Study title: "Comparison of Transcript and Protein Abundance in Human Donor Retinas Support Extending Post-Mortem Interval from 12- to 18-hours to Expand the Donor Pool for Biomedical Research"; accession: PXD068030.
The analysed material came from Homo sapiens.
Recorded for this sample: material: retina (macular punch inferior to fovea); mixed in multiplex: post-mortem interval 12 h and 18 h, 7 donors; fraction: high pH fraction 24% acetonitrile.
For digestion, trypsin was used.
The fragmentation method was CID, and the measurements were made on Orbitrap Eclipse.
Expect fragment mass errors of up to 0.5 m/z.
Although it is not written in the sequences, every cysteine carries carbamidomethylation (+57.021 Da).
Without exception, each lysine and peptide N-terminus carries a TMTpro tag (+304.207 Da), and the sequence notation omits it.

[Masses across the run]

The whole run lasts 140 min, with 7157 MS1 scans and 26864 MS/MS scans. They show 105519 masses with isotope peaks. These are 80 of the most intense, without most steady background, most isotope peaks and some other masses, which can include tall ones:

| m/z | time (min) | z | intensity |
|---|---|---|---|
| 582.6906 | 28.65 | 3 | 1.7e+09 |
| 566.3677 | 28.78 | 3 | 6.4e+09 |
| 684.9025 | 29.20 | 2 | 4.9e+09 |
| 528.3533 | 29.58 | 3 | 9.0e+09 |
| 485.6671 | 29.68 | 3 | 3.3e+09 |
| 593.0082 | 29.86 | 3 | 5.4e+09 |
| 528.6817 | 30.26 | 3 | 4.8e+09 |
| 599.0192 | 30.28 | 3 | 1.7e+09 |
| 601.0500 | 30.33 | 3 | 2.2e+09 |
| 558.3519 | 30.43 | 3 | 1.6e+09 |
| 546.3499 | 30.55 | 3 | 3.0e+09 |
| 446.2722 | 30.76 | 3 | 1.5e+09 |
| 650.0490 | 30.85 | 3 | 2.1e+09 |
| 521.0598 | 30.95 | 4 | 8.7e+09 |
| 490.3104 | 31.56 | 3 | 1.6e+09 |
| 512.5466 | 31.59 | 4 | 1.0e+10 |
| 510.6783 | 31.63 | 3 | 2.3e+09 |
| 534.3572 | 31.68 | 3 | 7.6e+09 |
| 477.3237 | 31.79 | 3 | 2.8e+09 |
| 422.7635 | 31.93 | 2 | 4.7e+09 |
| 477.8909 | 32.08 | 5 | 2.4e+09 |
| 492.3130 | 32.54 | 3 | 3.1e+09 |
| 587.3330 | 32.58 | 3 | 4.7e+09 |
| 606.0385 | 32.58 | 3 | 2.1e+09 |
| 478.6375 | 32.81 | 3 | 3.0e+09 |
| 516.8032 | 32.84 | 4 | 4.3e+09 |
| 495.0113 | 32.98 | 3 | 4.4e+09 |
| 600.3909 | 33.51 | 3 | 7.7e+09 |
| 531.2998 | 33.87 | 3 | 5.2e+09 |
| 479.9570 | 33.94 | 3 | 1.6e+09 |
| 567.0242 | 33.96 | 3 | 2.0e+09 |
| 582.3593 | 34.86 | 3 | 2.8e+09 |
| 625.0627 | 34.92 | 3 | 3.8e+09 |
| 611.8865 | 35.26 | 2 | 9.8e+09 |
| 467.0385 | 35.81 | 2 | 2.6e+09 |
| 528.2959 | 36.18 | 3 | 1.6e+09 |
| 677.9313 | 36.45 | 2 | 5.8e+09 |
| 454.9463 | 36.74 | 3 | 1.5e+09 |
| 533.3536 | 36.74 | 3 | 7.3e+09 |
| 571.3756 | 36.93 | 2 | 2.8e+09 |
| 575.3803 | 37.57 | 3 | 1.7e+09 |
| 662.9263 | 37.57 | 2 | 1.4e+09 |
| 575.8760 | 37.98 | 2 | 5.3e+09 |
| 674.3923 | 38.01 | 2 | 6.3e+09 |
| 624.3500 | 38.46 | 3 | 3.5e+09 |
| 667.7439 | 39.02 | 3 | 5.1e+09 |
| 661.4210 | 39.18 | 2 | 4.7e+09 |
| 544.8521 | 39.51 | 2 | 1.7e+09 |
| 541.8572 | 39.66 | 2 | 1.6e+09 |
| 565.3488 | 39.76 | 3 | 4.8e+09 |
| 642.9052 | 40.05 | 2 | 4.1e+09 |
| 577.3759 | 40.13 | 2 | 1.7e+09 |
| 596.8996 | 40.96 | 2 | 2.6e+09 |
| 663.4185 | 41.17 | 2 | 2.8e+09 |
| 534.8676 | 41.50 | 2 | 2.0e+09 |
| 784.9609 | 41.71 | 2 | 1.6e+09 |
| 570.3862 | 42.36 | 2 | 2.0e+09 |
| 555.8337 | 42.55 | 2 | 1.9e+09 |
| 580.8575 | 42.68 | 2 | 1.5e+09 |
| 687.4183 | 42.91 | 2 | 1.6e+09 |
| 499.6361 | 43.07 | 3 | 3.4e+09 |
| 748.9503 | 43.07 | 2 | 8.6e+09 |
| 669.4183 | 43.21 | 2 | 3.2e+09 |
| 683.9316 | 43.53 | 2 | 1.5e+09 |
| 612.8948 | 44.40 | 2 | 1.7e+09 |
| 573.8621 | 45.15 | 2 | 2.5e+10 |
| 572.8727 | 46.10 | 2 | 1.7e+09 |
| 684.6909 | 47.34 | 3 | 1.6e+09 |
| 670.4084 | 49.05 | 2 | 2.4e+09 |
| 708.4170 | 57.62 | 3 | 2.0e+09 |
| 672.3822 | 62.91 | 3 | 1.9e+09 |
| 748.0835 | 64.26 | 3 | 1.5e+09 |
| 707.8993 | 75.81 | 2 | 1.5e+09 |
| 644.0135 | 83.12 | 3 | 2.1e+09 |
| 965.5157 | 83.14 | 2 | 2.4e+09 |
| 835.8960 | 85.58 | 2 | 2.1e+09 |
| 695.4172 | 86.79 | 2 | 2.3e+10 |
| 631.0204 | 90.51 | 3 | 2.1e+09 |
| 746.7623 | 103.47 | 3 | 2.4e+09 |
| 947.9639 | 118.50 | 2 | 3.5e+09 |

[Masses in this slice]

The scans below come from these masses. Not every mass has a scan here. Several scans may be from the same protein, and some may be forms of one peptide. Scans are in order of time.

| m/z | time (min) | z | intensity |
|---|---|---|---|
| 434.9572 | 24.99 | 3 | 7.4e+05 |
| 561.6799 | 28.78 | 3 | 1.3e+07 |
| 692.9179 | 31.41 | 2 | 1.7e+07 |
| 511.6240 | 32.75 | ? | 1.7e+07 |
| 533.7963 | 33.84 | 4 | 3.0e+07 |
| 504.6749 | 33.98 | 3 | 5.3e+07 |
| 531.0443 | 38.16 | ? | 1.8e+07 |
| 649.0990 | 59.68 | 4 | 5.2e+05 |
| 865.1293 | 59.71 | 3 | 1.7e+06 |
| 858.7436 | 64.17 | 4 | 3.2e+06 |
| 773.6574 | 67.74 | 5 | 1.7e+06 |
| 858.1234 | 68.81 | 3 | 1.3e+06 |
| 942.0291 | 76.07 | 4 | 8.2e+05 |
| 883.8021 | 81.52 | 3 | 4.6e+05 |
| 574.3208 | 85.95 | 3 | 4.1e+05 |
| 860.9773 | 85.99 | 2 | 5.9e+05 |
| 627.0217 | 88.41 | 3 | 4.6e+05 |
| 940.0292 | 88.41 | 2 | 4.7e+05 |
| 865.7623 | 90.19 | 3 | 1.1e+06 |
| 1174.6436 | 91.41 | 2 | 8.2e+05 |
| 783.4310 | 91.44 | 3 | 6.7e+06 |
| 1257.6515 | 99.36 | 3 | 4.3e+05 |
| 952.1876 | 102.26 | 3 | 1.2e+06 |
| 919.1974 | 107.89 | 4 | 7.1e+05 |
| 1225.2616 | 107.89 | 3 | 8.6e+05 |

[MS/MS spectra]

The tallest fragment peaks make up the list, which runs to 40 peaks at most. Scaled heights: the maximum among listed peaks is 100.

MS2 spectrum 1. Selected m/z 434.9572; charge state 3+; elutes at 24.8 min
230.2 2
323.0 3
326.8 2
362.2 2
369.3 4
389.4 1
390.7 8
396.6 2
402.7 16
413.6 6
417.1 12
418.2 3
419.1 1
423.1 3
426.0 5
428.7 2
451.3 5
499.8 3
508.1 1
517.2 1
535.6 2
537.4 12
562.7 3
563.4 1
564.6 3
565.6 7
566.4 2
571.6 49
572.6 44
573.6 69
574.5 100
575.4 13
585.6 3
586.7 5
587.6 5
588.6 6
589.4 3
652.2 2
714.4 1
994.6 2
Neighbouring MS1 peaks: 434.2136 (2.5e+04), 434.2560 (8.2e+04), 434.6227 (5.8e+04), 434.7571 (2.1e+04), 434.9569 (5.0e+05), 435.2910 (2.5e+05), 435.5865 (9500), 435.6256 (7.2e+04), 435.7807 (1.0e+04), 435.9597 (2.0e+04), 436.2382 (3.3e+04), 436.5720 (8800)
What each peak is: no assignments
Peptide call: no peptide assigned

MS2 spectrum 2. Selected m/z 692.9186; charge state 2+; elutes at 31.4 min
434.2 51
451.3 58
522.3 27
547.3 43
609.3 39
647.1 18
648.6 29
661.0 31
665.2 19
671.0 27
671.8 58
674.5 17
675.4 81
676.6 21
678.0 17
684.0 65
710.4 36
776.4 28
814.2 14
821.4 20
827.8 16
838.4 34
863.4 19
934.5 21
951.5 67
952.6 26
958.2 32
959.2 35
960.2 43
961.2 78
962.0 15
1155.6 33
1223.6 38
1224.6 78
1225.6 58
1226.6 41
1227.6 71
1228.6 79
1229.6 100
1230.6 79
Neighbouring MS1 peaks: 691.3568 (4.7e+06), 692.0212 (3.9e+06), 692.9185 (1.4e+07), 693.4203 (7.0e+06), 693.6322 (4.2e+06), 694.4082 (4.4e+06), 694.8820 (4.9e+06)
What each peak is: 434.2 = b1, 451.3 = y1, 522.3 = y2, 547.3 = b2, 609.3 = y3, 675.4 = b3, 676.6 = b3 isotope, 684.0 = precursor-H2O++, 710.4 = y4, 776.4 = b4, 821.4 = y5-NH3, 838.4 = y5, 863.4 = b5, 934.5 = b6, 951.5 = y6, 952.6 = y6 isotope
Peptide call: EIQTSAK
Confidence: 0.99
From: Cytoskeleton-associated protein 4 (CKAP4, Q07065)

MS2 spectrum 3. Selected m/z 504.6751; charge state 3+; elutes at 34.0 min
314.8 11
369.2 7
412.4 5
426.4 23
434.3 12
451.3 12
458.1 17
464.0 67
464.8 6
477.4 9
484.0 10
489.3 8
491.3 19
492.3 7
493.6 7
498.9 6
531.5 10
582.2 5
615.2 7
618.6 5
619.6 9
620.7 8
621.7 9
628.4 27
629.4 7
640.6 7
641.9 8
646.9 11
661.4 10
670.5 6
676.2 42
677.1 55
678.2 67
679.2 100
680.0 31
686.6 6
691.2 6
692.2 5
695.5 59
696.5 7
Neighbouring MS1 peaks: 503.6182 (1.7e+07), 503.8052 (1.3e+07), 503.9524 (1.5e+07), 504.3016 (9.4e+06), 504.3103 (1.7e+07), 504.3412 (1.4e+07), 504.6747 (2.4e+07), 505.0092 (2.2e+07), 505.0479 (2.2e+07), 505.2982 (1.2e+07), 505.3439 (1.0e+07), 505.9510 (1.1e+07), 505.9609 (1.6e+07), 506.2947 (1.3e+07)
What each peak is: no assignments
Peptide call: none found

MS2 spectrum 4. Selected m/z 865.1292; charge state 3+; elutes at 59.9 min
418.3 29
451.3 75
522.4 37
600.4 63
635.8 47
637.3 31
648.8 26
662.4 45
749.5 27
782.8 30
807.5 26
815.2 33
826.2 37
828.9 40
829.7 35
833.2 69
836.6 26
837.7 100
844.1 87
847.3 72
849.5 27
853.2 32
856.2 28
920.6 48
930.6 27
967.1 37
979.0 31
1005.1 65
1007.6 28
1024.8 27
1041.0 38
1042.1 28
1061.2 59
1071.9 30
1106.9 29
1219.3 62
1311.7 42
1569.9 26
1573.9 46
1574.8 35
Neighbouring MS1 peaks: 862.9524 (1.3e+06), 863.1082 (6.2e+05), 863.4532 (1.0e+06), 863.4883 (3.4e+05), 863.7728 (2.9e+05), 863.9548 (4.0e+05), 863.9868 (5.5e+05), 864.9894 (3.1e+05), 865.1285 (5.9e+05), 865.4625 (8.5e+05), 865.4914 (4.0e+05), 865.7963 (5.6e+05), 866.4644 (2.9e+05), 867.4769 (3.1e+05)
What each peak is: 418.3 = b1, 451.3 = y1, 522.4 = y2, 600.4 = b10++, 635.8 = b11++, 637.3 = y3, 662.4 = y10++, 749.5 = y4-NH3, 826.2 = y14++, 837.7 = b15++, 920.6 = y6, 979.0 = b18++, 1007.6 = y7, 1024.8 = y19++, 1071.9 = b20++, 1569.9 = b14-NH3
Peptide call: LQGVGALGQAASDNSGPEDAK
Confidence: 0.90
From: BOS complex subunit NOMO2 (NOMO2, Q5JPE7) (or a close relative)

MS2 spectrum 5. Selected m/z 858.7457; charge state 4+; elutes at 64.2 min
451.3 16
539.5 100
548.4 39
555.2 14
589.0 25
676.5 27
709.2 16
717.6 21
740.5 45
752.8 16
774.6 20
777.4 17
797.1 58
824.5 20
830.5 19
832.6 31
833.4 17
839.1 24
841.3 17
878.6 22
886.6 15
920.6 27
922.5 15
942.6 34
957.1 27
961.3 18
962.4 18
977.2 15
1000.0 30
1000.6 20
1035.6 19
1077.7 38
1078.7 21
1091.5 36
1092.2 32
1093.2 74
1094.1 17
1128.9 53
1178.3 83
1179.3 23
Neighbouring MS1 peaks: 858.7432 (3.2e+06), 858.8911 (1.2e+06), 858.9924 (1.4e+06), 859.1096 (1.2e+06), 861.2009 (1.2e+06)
What each peak is: 451.3 = y1, 539.5 = y4++, 548.4 = y2, 589.0 = y5++, 676.5 = b6++, 717.6 = y7++, 740.5 = b7++, 797.1 = b8++, 839.1 = y9++, 878.6 = b9++, 920.6 = y10++, 942.6 = b10++, 977.2 = y11++, 1000.0 = b11++, 1077.7 = y4, 1078.7 = y4 isotope, 1128.9 = b13++, 1178.3 = b14++
Peptide call: KNEELEQLYQDQEVPKPK
Confidence: 0.99
From: Pyridoxine-5'-phosphate oxidase (PNPO, Q9NVS9)

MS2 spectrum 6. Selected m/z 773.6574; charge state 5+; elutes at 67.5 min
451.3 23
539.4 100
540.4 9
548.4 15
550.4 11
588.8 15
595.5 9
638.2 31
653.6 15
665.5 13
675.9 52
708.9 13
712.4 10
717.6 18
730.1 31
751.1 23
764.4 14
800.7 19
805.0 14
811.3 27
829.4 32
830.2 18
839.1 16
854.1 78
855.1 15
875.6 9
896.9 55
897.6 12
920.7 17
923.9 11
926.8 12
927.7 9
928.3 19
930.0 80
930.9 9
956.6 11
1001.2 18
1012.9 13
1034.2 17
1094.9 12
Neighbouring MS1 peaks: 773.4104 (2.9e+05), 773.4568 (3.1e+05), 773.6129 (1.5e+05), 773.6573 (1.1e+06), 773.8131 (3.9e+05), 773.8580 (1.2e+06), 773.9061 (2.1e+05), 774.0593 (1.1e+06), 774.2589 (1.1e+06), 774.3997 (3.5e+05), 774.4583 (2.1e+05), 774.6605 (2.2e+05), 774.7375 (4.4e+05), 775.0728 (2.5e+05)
Relative to scan 5, the neutral mass is about 432.30 Da heavier. Shared peaks include that scan's y1, y2, y4++, y7++, y9++ and y10++. Shifted by that mass, divided by the ion's charge: that scan's b9++ to 1094.9 (b10++ here).
What each peak is: 451.3 = y1, 539.4 = y4++, 548.4 = y2, 653.6 = y6++, 675.9 = b9+++, 717.6 = y7++, 730.1 = b10+++, 811.3 = b12+++, 839.1 = y9++, 854.1 = b13+++, 896.9 = b14+++, 920.7 = y10++, 930.0 = b15+++, 1094.9 = b10++
Peptide call: KKNEELEQLYQDQEVPKPK
Confidence: 0.99
From: Pyridoxine-5'-phosphate oxidase (PNPO, Q9NVS9)

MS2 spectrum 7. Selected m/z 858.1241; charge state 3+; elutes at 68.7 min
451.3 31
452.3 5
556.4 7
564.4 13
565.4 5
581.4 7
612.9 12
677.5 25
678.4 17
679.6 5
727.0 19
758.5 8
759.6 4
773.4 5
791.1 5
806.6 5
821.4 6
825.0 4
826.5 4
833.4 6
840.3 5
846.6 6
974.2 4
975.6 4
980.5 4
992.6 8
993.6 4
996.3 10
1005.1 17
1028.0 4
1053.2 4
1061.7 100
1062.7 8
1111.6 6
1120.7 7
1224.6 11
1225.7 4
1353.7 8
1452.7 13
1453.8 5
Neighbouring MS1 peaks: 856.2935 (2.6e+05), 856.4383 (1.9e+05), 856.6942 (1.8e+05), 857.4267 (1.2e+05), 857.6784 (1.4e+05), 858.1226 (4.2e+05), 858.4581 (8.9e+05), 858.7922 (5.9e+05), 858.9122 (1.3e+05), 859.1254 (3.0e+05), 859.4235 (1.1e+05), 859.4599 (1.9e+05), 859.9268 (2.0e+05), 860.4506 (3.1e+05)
What each peak is: 451.3 = y1, 452.3 = b1, 564.4 = y2, 565.4 = y2 isotope, 581.4 = b2, 612.9 = b8++, 677.5 = b9++, 678.4 = y3 or b3, 727.0 = b10++, 791.1 = b11++, 806.6 = y4, 975.6 = y6-NH3, 980.5 = b6, 992.6 = y6, 993.6 = y6 isotope, 996.3 = b15-H2O++ or y15++, 1005.1 = b15++, 1061.7 = b16++, 1111.6 = b7, 1120.7 = y7, 1224.6 = b8, 1225.7 = b8 isotope, 1353.7 = b9, 1452.7 = b10, 1453.8 = b10 isotope
Peptide call: FEPSSQMIEVQEGQNLK
Confidence: 0.99
From: BOS complex subunit NOMO2 (NOMO2, Q5JPE7) (or a close relative)

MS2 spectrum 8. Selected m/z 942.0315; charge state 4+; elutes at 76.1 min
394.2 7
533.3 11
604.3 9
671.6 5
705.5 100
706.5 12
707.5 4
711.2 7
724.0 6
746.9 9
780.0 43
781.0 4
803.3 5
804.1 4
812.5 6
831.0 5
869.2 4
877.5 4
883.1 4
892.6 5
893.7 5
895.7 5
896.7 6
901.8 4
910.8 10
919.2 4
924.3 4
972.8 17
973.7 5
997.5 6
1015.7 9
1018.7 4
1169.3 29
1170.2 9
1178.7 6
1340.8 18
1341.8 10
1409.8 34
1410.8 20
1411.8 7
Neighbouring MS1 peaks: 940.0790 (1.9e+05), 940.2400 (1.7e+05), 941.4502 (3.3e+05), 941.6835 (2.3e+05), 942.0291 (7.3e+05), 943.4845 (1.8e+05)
What each peak is: 533.3 = b2, 705.5 = y10++, 877.5 = y5, 910.8 = y14++, 972.8 = b16++, 1018.7 = b7, 1169.3 = b20-H2O++, 1340.8 = b10, 1341.8 = b10 isotope, 1409.8 = y10, 1410.8 = y10 isotope
Peptide call: DLPPPPPPPQPPAPIQPQSVPPPIQPEAEK via the M+1 peak
Confidence: 0.60
Not ruled out: none of these 0.40
From: Protein PRRC2C (PRRC2C, Q9Y520), if the peptide is right

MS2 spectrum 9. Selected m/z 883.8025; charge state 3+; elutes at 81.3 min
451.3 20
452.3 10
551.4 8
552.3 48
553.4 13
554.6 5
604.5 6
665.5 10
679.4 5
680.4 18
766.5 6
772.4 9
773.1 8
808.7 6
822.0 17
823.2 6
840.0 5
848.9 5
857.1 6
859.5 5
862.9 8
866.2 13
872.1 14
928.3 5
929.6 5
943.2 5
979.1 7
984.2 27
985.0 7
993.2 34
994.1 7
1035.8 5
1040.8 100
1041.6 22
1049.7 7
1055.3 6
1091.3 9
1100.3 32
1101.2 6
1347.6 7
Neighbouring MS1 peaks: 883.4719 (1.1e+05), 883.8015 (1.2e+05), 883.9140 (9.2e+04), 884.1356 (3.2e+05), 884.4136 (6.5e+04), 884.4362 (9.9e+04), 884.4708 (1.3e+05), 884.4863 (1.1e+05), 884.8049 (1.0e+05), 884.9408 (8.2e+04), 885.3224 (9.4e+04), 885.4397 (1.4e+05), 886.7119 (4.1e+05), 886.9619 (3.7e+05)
What each peak is: 451.3 = y1, 552.3 = y2, 553.4 = y2 isotope, 665.5 = y3, 766.5 = y4, 772.4 = b10++, 822.0 = b11++, 984.2 = b14-H2O++, 993.2 = b14++, 1035.8 = y15++, 1040.8 = b15-H2O++, 1049.7 = b15++, 1091.3 = b16-H2O++, 1100.3 = b16++
Peptide call: QFPEDYSDQEVLQTLTK
Confidence: 0.90
From: DENN domain-containing protein 1A (DENND1A, Q8TEH3)

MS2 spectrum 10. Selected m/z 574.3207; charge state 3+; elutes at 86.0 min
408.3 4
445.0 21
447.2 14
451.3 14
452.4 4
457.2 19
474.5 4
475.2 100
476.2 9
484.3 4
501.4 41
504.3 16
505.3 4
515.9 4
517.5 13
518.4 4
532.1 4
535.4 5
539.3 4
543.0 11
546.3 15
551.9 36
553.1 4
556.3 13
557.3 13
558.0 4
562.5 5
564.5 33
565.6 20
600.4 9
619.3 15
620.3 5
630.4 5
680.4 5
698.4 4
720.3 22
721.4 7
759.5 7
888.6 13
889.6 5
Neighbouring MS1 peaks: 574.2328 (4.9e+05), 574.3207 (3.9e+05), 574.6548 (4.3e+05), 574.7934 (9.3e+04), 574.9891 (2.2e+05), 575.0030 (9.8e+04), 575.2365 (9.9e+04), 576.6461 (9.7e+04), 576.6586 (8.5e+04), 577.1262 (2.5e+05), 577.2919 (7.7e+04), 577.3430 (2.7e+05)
What each peak is: 445.0 = b5++, 501.4 = b6++, 504.3 = y4, 505.3 = y4 isotope, 543.0 = b7-H2O++, 546.3 = y9++, 551.9 = b7++, 600.4 = b8-H2O++, 619.3 = y5, 620.3 = y5 isotope, 630.4 = b3, 720.3 = y6, 721.4 = y6 isotope, 759.5 = b4, 888.6 = b5, 889.6 = b5 isotope
Peptide call: VLLEELTDPTMR
Confidence: 0.99
From: Ankyrin repeat and SAM domain-containing protein 1A (ANKS1A, Q92625)

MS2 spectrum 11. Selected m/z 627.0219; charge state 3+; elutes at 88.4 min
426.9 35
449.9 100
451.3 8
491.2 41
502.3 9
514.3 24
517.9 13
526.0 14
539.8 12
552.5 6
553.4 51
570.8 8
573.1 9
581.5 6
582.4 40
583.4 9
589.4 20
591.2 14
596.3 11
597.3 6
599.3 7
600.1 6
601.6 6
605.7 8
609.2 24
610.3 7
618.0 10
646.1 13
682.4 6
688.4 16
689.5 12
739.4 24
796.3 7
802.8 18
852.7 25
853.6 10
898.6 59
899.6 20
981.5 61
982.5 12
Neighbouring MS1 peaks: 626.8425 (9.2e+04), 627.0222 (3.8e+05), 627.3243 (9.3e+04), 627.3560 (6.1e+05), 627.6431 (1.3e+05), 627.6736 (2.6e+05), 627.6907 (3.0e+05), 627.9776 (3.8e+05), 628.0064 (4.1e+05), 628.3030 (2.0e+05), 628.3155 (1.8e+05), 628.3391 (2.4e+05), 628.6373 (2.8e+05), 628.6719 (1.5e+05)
What each peak is: 426.9 = b5++, 449.9 = y8++, 502.3 = y4, 514.3 = y9++, 539.8 = b7++, 553.4 = a2, 570.8 = y10++, 581.5 = b2, 589.4 = y5, 596.3 = b8++, 599.3 = y11++, 646.1 = b9++, 682.4 = b3, 688.4 = y6, 739.4 = b4, 898.6 = y8, 899.6 = y8 isotope, 981.5 = b6, 982.5 = b6 isotope
Peptide call: EFTGLEPIVSDVIR
Confidence: 0.99
From: Cochlin (COCH, O43405)

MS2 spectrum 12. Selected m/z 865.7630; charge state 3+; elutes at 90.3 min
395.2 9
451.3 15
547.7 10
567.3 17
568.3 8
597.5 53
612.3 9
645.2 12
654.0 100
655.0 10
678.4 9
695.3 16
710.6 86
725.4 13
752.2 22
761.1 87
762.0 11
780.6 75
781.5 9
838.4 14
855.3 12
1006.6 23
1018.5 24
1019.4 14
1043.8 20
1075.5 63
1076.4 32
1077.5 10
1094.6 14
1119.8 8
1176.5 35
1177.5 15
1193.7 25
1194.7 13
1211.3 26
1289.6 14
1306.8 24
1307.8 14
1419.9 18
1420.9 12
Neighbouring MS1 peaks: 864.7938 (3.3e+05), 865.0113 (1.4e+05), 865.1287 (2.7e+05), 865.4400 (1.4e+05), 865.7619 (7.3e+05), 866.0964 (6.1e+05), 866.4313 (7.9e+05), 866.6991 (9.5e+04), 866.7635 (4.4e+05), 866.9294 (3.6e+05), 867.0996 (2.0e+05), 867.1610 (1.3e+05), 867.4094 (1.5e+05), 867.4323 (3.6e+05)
What each peak is: 395.2 = y3, 567.3 = y5, 568.3 = y5 isotope, 597.5 = b8++, 645.2 = y11++, 654.0 = b9++, 678.4 = b3, 695.3 = y6, 710.6 = b10++, 752.2 = b11-H2O++, 761.1 = b11++, 780.6 = b12-H2O++, 838.4 = y7-NH3, 855.3 = y7, 1018.5 = y8, 1019.4 = y8 isotope, 1043.8 = b16++, 1075.5 = y9, 1076.4 = y9 isotope, 1094.6 = b7, 1176.5 = y10, 1177.5 = y10 isotope, 1193.7 = b8, 1194.7 = b8 isotope, 1211.3 = b19++, 1289.6 = y11, 1306.8 = b9, 1307.8 = b9 isotope, 1419.9 = b10, 1420.9 = b10 isotope
Peptide call: FLLDGDEVIITGYCQGDGYR
Confidence: 0.99
From: Fumarylacetoacetase (FAH, P16930)

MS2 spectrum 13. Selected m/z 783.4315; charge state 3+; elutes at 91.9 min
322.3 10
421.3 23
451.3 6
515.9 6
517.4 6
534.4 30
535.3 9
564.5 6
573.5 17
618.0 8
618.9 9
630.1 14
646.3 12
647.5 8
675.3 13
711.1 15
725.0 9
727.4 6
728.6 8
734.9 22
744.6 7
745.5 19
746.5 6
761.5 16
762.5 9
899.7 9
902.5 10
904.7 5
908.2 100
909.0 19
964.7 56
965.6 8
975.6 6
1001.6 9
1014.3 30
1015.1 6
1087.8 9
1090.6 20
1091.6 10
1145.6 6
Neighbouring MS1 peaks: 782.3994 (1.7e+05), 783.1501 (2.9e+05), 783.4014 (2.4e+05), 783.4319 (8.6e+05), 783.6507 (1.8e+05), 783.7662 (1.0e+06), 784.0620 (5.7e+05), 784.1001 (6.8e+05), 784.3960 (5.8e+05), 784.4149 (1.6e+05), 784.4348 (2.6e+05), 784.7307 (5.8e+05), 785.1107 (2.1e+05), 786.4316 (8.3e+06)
What each peak is: 322.3 = y2, 421.3 = y3, 515.9 = b7++, 534.4 = y4, 535.3 = y4 isotope, 573.5 = b8++, 630.1 = b9++, 646.3 = b3, 647.5 = y5, 745.5 = b4, 746.5 = b4 isotope, 761.5 = y6, 762.5 = y6 isotope, 908.2 = b14++, 964.7 = b15++, 975.6 = y8, 1014.3 = b16++, 1087.8 = b17++, 1090.6 = y9, 1091.6 = y9 isotope, 1145.6 = b8
Peptide call: VIEVGNNDIDDVNIIVFR
Confidence: 0.99
From: BOS complex subunit NOMO2 (NOMO2, Q5JPE7) (or a close relative)

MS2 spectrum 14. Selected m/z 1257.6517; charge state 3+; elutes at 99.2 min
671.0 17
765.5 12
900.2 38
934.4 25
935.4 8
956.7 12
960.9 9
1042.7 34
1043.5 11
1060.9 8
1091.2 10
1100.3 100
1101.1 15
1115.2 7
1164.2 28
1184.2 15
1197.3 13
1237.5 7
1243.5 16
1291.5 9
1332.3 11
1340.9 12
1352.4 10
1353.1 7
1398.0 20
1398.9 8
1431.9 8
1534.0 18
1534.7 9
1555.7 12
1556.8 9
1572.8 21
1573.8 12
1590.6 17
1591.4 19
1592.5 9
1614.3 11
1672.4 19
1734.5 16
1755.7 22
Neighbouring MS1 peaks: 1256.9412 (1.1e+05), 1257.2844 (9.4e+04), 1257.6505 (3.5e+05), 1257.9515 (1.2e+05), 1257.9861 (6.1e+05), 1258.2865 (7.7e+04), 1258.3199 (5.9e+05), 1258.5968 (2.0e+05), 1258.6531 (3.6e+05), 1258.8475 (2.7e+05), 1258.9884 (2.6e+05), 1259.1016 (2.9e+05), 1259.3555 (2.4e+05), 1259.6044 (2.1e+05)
What each peak is: 671.0 = b10++, 900.2 = b14++, 934.4 = y9, 935.4 = y9 isotope, 956.7 = b15++, 1042.7 = b17++, 1091.2 = b18-H2O++ or y10, 1100.3 = b18++, 1184.2 = b20++, 1291.5 = y12, 1340.9 = b23++ or b10, 1555.7 = y15-NH3, 1572.8 = y15, 1573.8 = y15 isotope, 1614.3 = b28++, 1755.7 = b31++
Peptide call: LRPSPGSLLDTIEDLGDDPALSLR[+0.9840]SSTNPADSR
Confidence: 0.40
Not ruled out: none of these 0.60
From: Isoform 2 of Receptor expression-enhancing protein 2 (REEP2, Q9BRK0-2) (or a close relative), if the peptide is right

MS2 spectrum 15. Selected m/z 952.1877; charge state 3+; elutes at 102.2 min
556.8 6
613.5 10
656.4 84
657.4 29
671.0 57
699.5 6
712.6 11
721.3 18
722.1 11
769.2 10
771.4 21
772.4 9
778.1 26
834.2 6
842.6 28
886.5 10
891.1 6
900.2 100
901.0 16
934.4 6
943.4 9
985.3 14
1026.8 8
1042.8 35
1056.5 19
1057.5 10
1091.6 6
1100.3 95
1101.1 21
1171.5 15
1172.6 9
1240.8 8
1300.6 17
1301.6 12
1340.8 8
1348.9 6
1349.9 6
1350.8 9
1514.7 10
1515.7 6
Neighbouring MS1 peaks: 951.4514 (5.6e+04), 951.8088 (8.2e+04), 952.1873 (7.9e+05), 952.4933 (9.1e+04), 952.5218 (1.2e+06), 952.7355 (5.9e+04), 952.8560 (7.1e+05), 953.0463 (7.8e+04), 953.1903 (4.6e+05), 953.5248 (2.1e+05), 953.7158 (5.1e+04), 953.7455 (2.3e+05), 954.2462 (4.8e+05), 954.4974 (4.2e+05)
What each peak is: 556.8 = b8++, 613.5 = b9++, 656.4 = y6, 657.4 = y6 isotope, 671.0 = b10++, 721.3 = b11++, 769.2 = b12-H2O++, 771.4 = y7, 772.4 = y7 isotope, 778.1 = b12++, 842.6 = b13++, 886.5 = y8, 891.1 = b14-H2O++, 900.2 = b14++, 943.4 = y9, 985.3 = b16++, 1042.8 = b17++, 1056.5 = y10, 1057.5 = y10 isotope, 1100.3 = b18++, 1171.5 = y11, 1172.6 = y11 isotope, 1240.8 = b21++, 1300.6 = y12, 1301.6 = y12 isotope, 1340.8 = b10, 1514.7 = y14, 1515.7 = y14 isotope
Peptide call: LRPSPGSLLDTIEDLGDDPALSLR
Confidence: 0.99
From: Isoform 2 of Receptor expression-enhancing protein 2 (REEP2, Q9BRK0-2) (or a close relative)

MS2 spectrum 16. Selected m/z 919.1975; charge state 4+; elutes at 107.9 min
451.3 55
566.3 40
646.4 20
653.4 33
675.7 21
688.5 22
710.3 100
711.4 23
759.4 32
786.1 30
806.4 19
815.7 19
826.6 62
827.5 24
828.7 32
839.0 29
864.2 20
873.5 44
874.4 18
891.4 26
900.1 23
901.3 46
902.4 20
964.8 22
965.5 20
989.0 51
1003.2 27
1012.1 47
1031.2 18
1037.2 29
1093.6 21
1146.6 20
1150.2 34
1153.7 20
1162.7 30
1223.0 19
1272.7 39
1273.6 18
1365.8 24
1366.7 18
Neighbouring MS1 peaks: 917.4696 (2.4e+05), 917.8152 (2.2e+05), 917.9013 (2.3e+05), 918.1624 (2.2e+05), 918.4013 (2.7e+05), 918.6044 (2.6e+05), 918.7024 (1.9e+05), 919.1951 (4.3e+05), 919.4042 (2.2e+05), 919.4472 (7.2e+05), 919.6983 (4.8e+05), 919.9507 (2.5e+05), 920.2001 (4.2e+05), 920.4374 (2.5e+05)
What each peak is: 451.3 = y1, 566.3 = y2, 646.4 = b3, 653.4 = y3, 688.5 = y10++, 710.3 = y4, 711.4 = y4 isotope, 759.4 = b4, 826.6 = b13++, 873.5 = b5, 874.4 = b5 isotope, 900.1 = b14++, 964.8 = b15++, 1012.1 = y15++, 1093.6 = b17++, 1146.6 = b8, 1150.2 = b18++, 1153.7 = y18-H2O++, 1162.7 = y18++, 1272.7 = b20++, 1365.8 = b22++
Peptide call: LDLLNSGEGFSDVFEEEINMGEYAGSDK
Confidence: 0.90
From: DENN domain-containing protein 1A (DENND1A, Q8TEH3)

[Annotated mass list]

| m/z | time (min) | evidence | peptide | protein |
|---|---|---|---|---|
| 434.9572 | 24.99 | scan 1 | unknown | - |
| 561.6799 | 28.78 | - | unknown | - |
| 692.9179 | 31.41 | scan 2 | EIQTSAK | CKAP4 |
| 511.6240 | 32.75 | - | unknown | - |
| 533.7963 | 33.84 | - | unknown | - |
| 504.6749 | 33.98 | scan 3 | unknown | - |
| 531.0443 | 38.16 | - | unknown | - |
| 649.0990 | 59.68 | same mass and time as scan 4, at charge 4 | LQGVGALGQAASDNSGPEDAK | NOMO2 (or a close relative) |
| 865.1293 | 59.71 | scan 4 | LQGVGALGQAASDNSGPEDAK | NOMO2 (or a close relative) |
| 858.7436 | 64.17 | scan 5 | KNEELEQLYQDQEVPKPK | PNPO |
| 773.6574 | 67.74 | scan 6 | KKNEELEQLYQDQEVPKPK | PNPO |
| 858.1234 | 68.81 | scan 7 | FEPSSQMIEVQEGQNLK | NOMO2 (or a close relative) |
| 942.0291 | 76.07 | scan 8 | DLPPPPPPPQPPAPIQPQSVPPPIQPEAEK via the M+1 peak (uncertain) | PRRC2C, if the peptide is right |
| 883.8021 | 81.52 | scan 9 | QFPEDYSDQEVLQTLTK | DENND1A |
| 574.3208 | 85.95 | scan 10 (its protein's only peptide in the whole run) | VLLEELTDPTMR | ANKS1A (rests on one peptide) |
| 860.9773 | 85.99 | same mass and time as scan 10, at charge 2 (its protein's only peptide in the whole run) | VLLEELTDPTMR | ANKS1A (rests on one peptide) |
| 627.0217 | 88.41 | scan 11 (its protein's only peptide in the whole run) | EFTGLEPIVSDVIR | COCH (rests on one peptide) |
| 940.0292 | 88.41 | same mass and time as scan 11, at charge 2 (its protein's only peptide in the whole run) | EFTGLEPIVSDVIR | COCH (rests on one peptide) |
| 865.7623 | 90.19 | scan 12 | FLLDGDEVIITGYCQGDGYR | FAH |
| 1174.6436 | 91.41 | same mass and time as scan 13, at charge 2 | VIEVGNNDIDDVNIIVFR | NOMO2 (or a close relative) |
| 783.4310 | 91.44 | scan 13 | VIEVGNNDIDDVNIIVFR | NOMO2 (or a close relative) |
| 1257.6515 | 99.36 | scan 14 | LRPSPGSLLDTIEDLGDDPALSLR[+0.9840]SSTNPADSR (only a guess) | REEP2 (or a close relative), if the peptide is right |
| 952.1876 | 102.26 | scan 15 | LRPSPGSLLDTIEDLGDDPALSLR | REEP2 (or a close relative) |
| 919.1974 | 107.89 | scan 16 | LDLLNSGEGFSDVFEEEINMGEYAGSDK | DENND1A |
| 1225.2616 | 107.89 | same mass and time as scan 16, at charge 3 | LDLLNSGEGFSDVFEEEINMGEYAGSDK | DENND1A |

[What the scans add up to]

- Scans 4, 7 and 13: 3 peptides of BOS complex subunit NOMO2 (NOMO2, Q5JPE7). These scans cover residues 935-951, 1035-1052 and 1191-1211 of its 1267 residues. Each could also come from a close relative.
- Scans 5 and 6: 2 peptides of Pyridoxine-5'-phosphate oxidase (PNPO, Q9NVS9). These scans cover residues 186-204 of its 261 residues.
- Scans 9 and 16: 2 peptides of DENN domain-containing protein 1A (DENND1A, Q8TEH3). These scans cover residues 36-52 and 372-399 of its 1009 residues.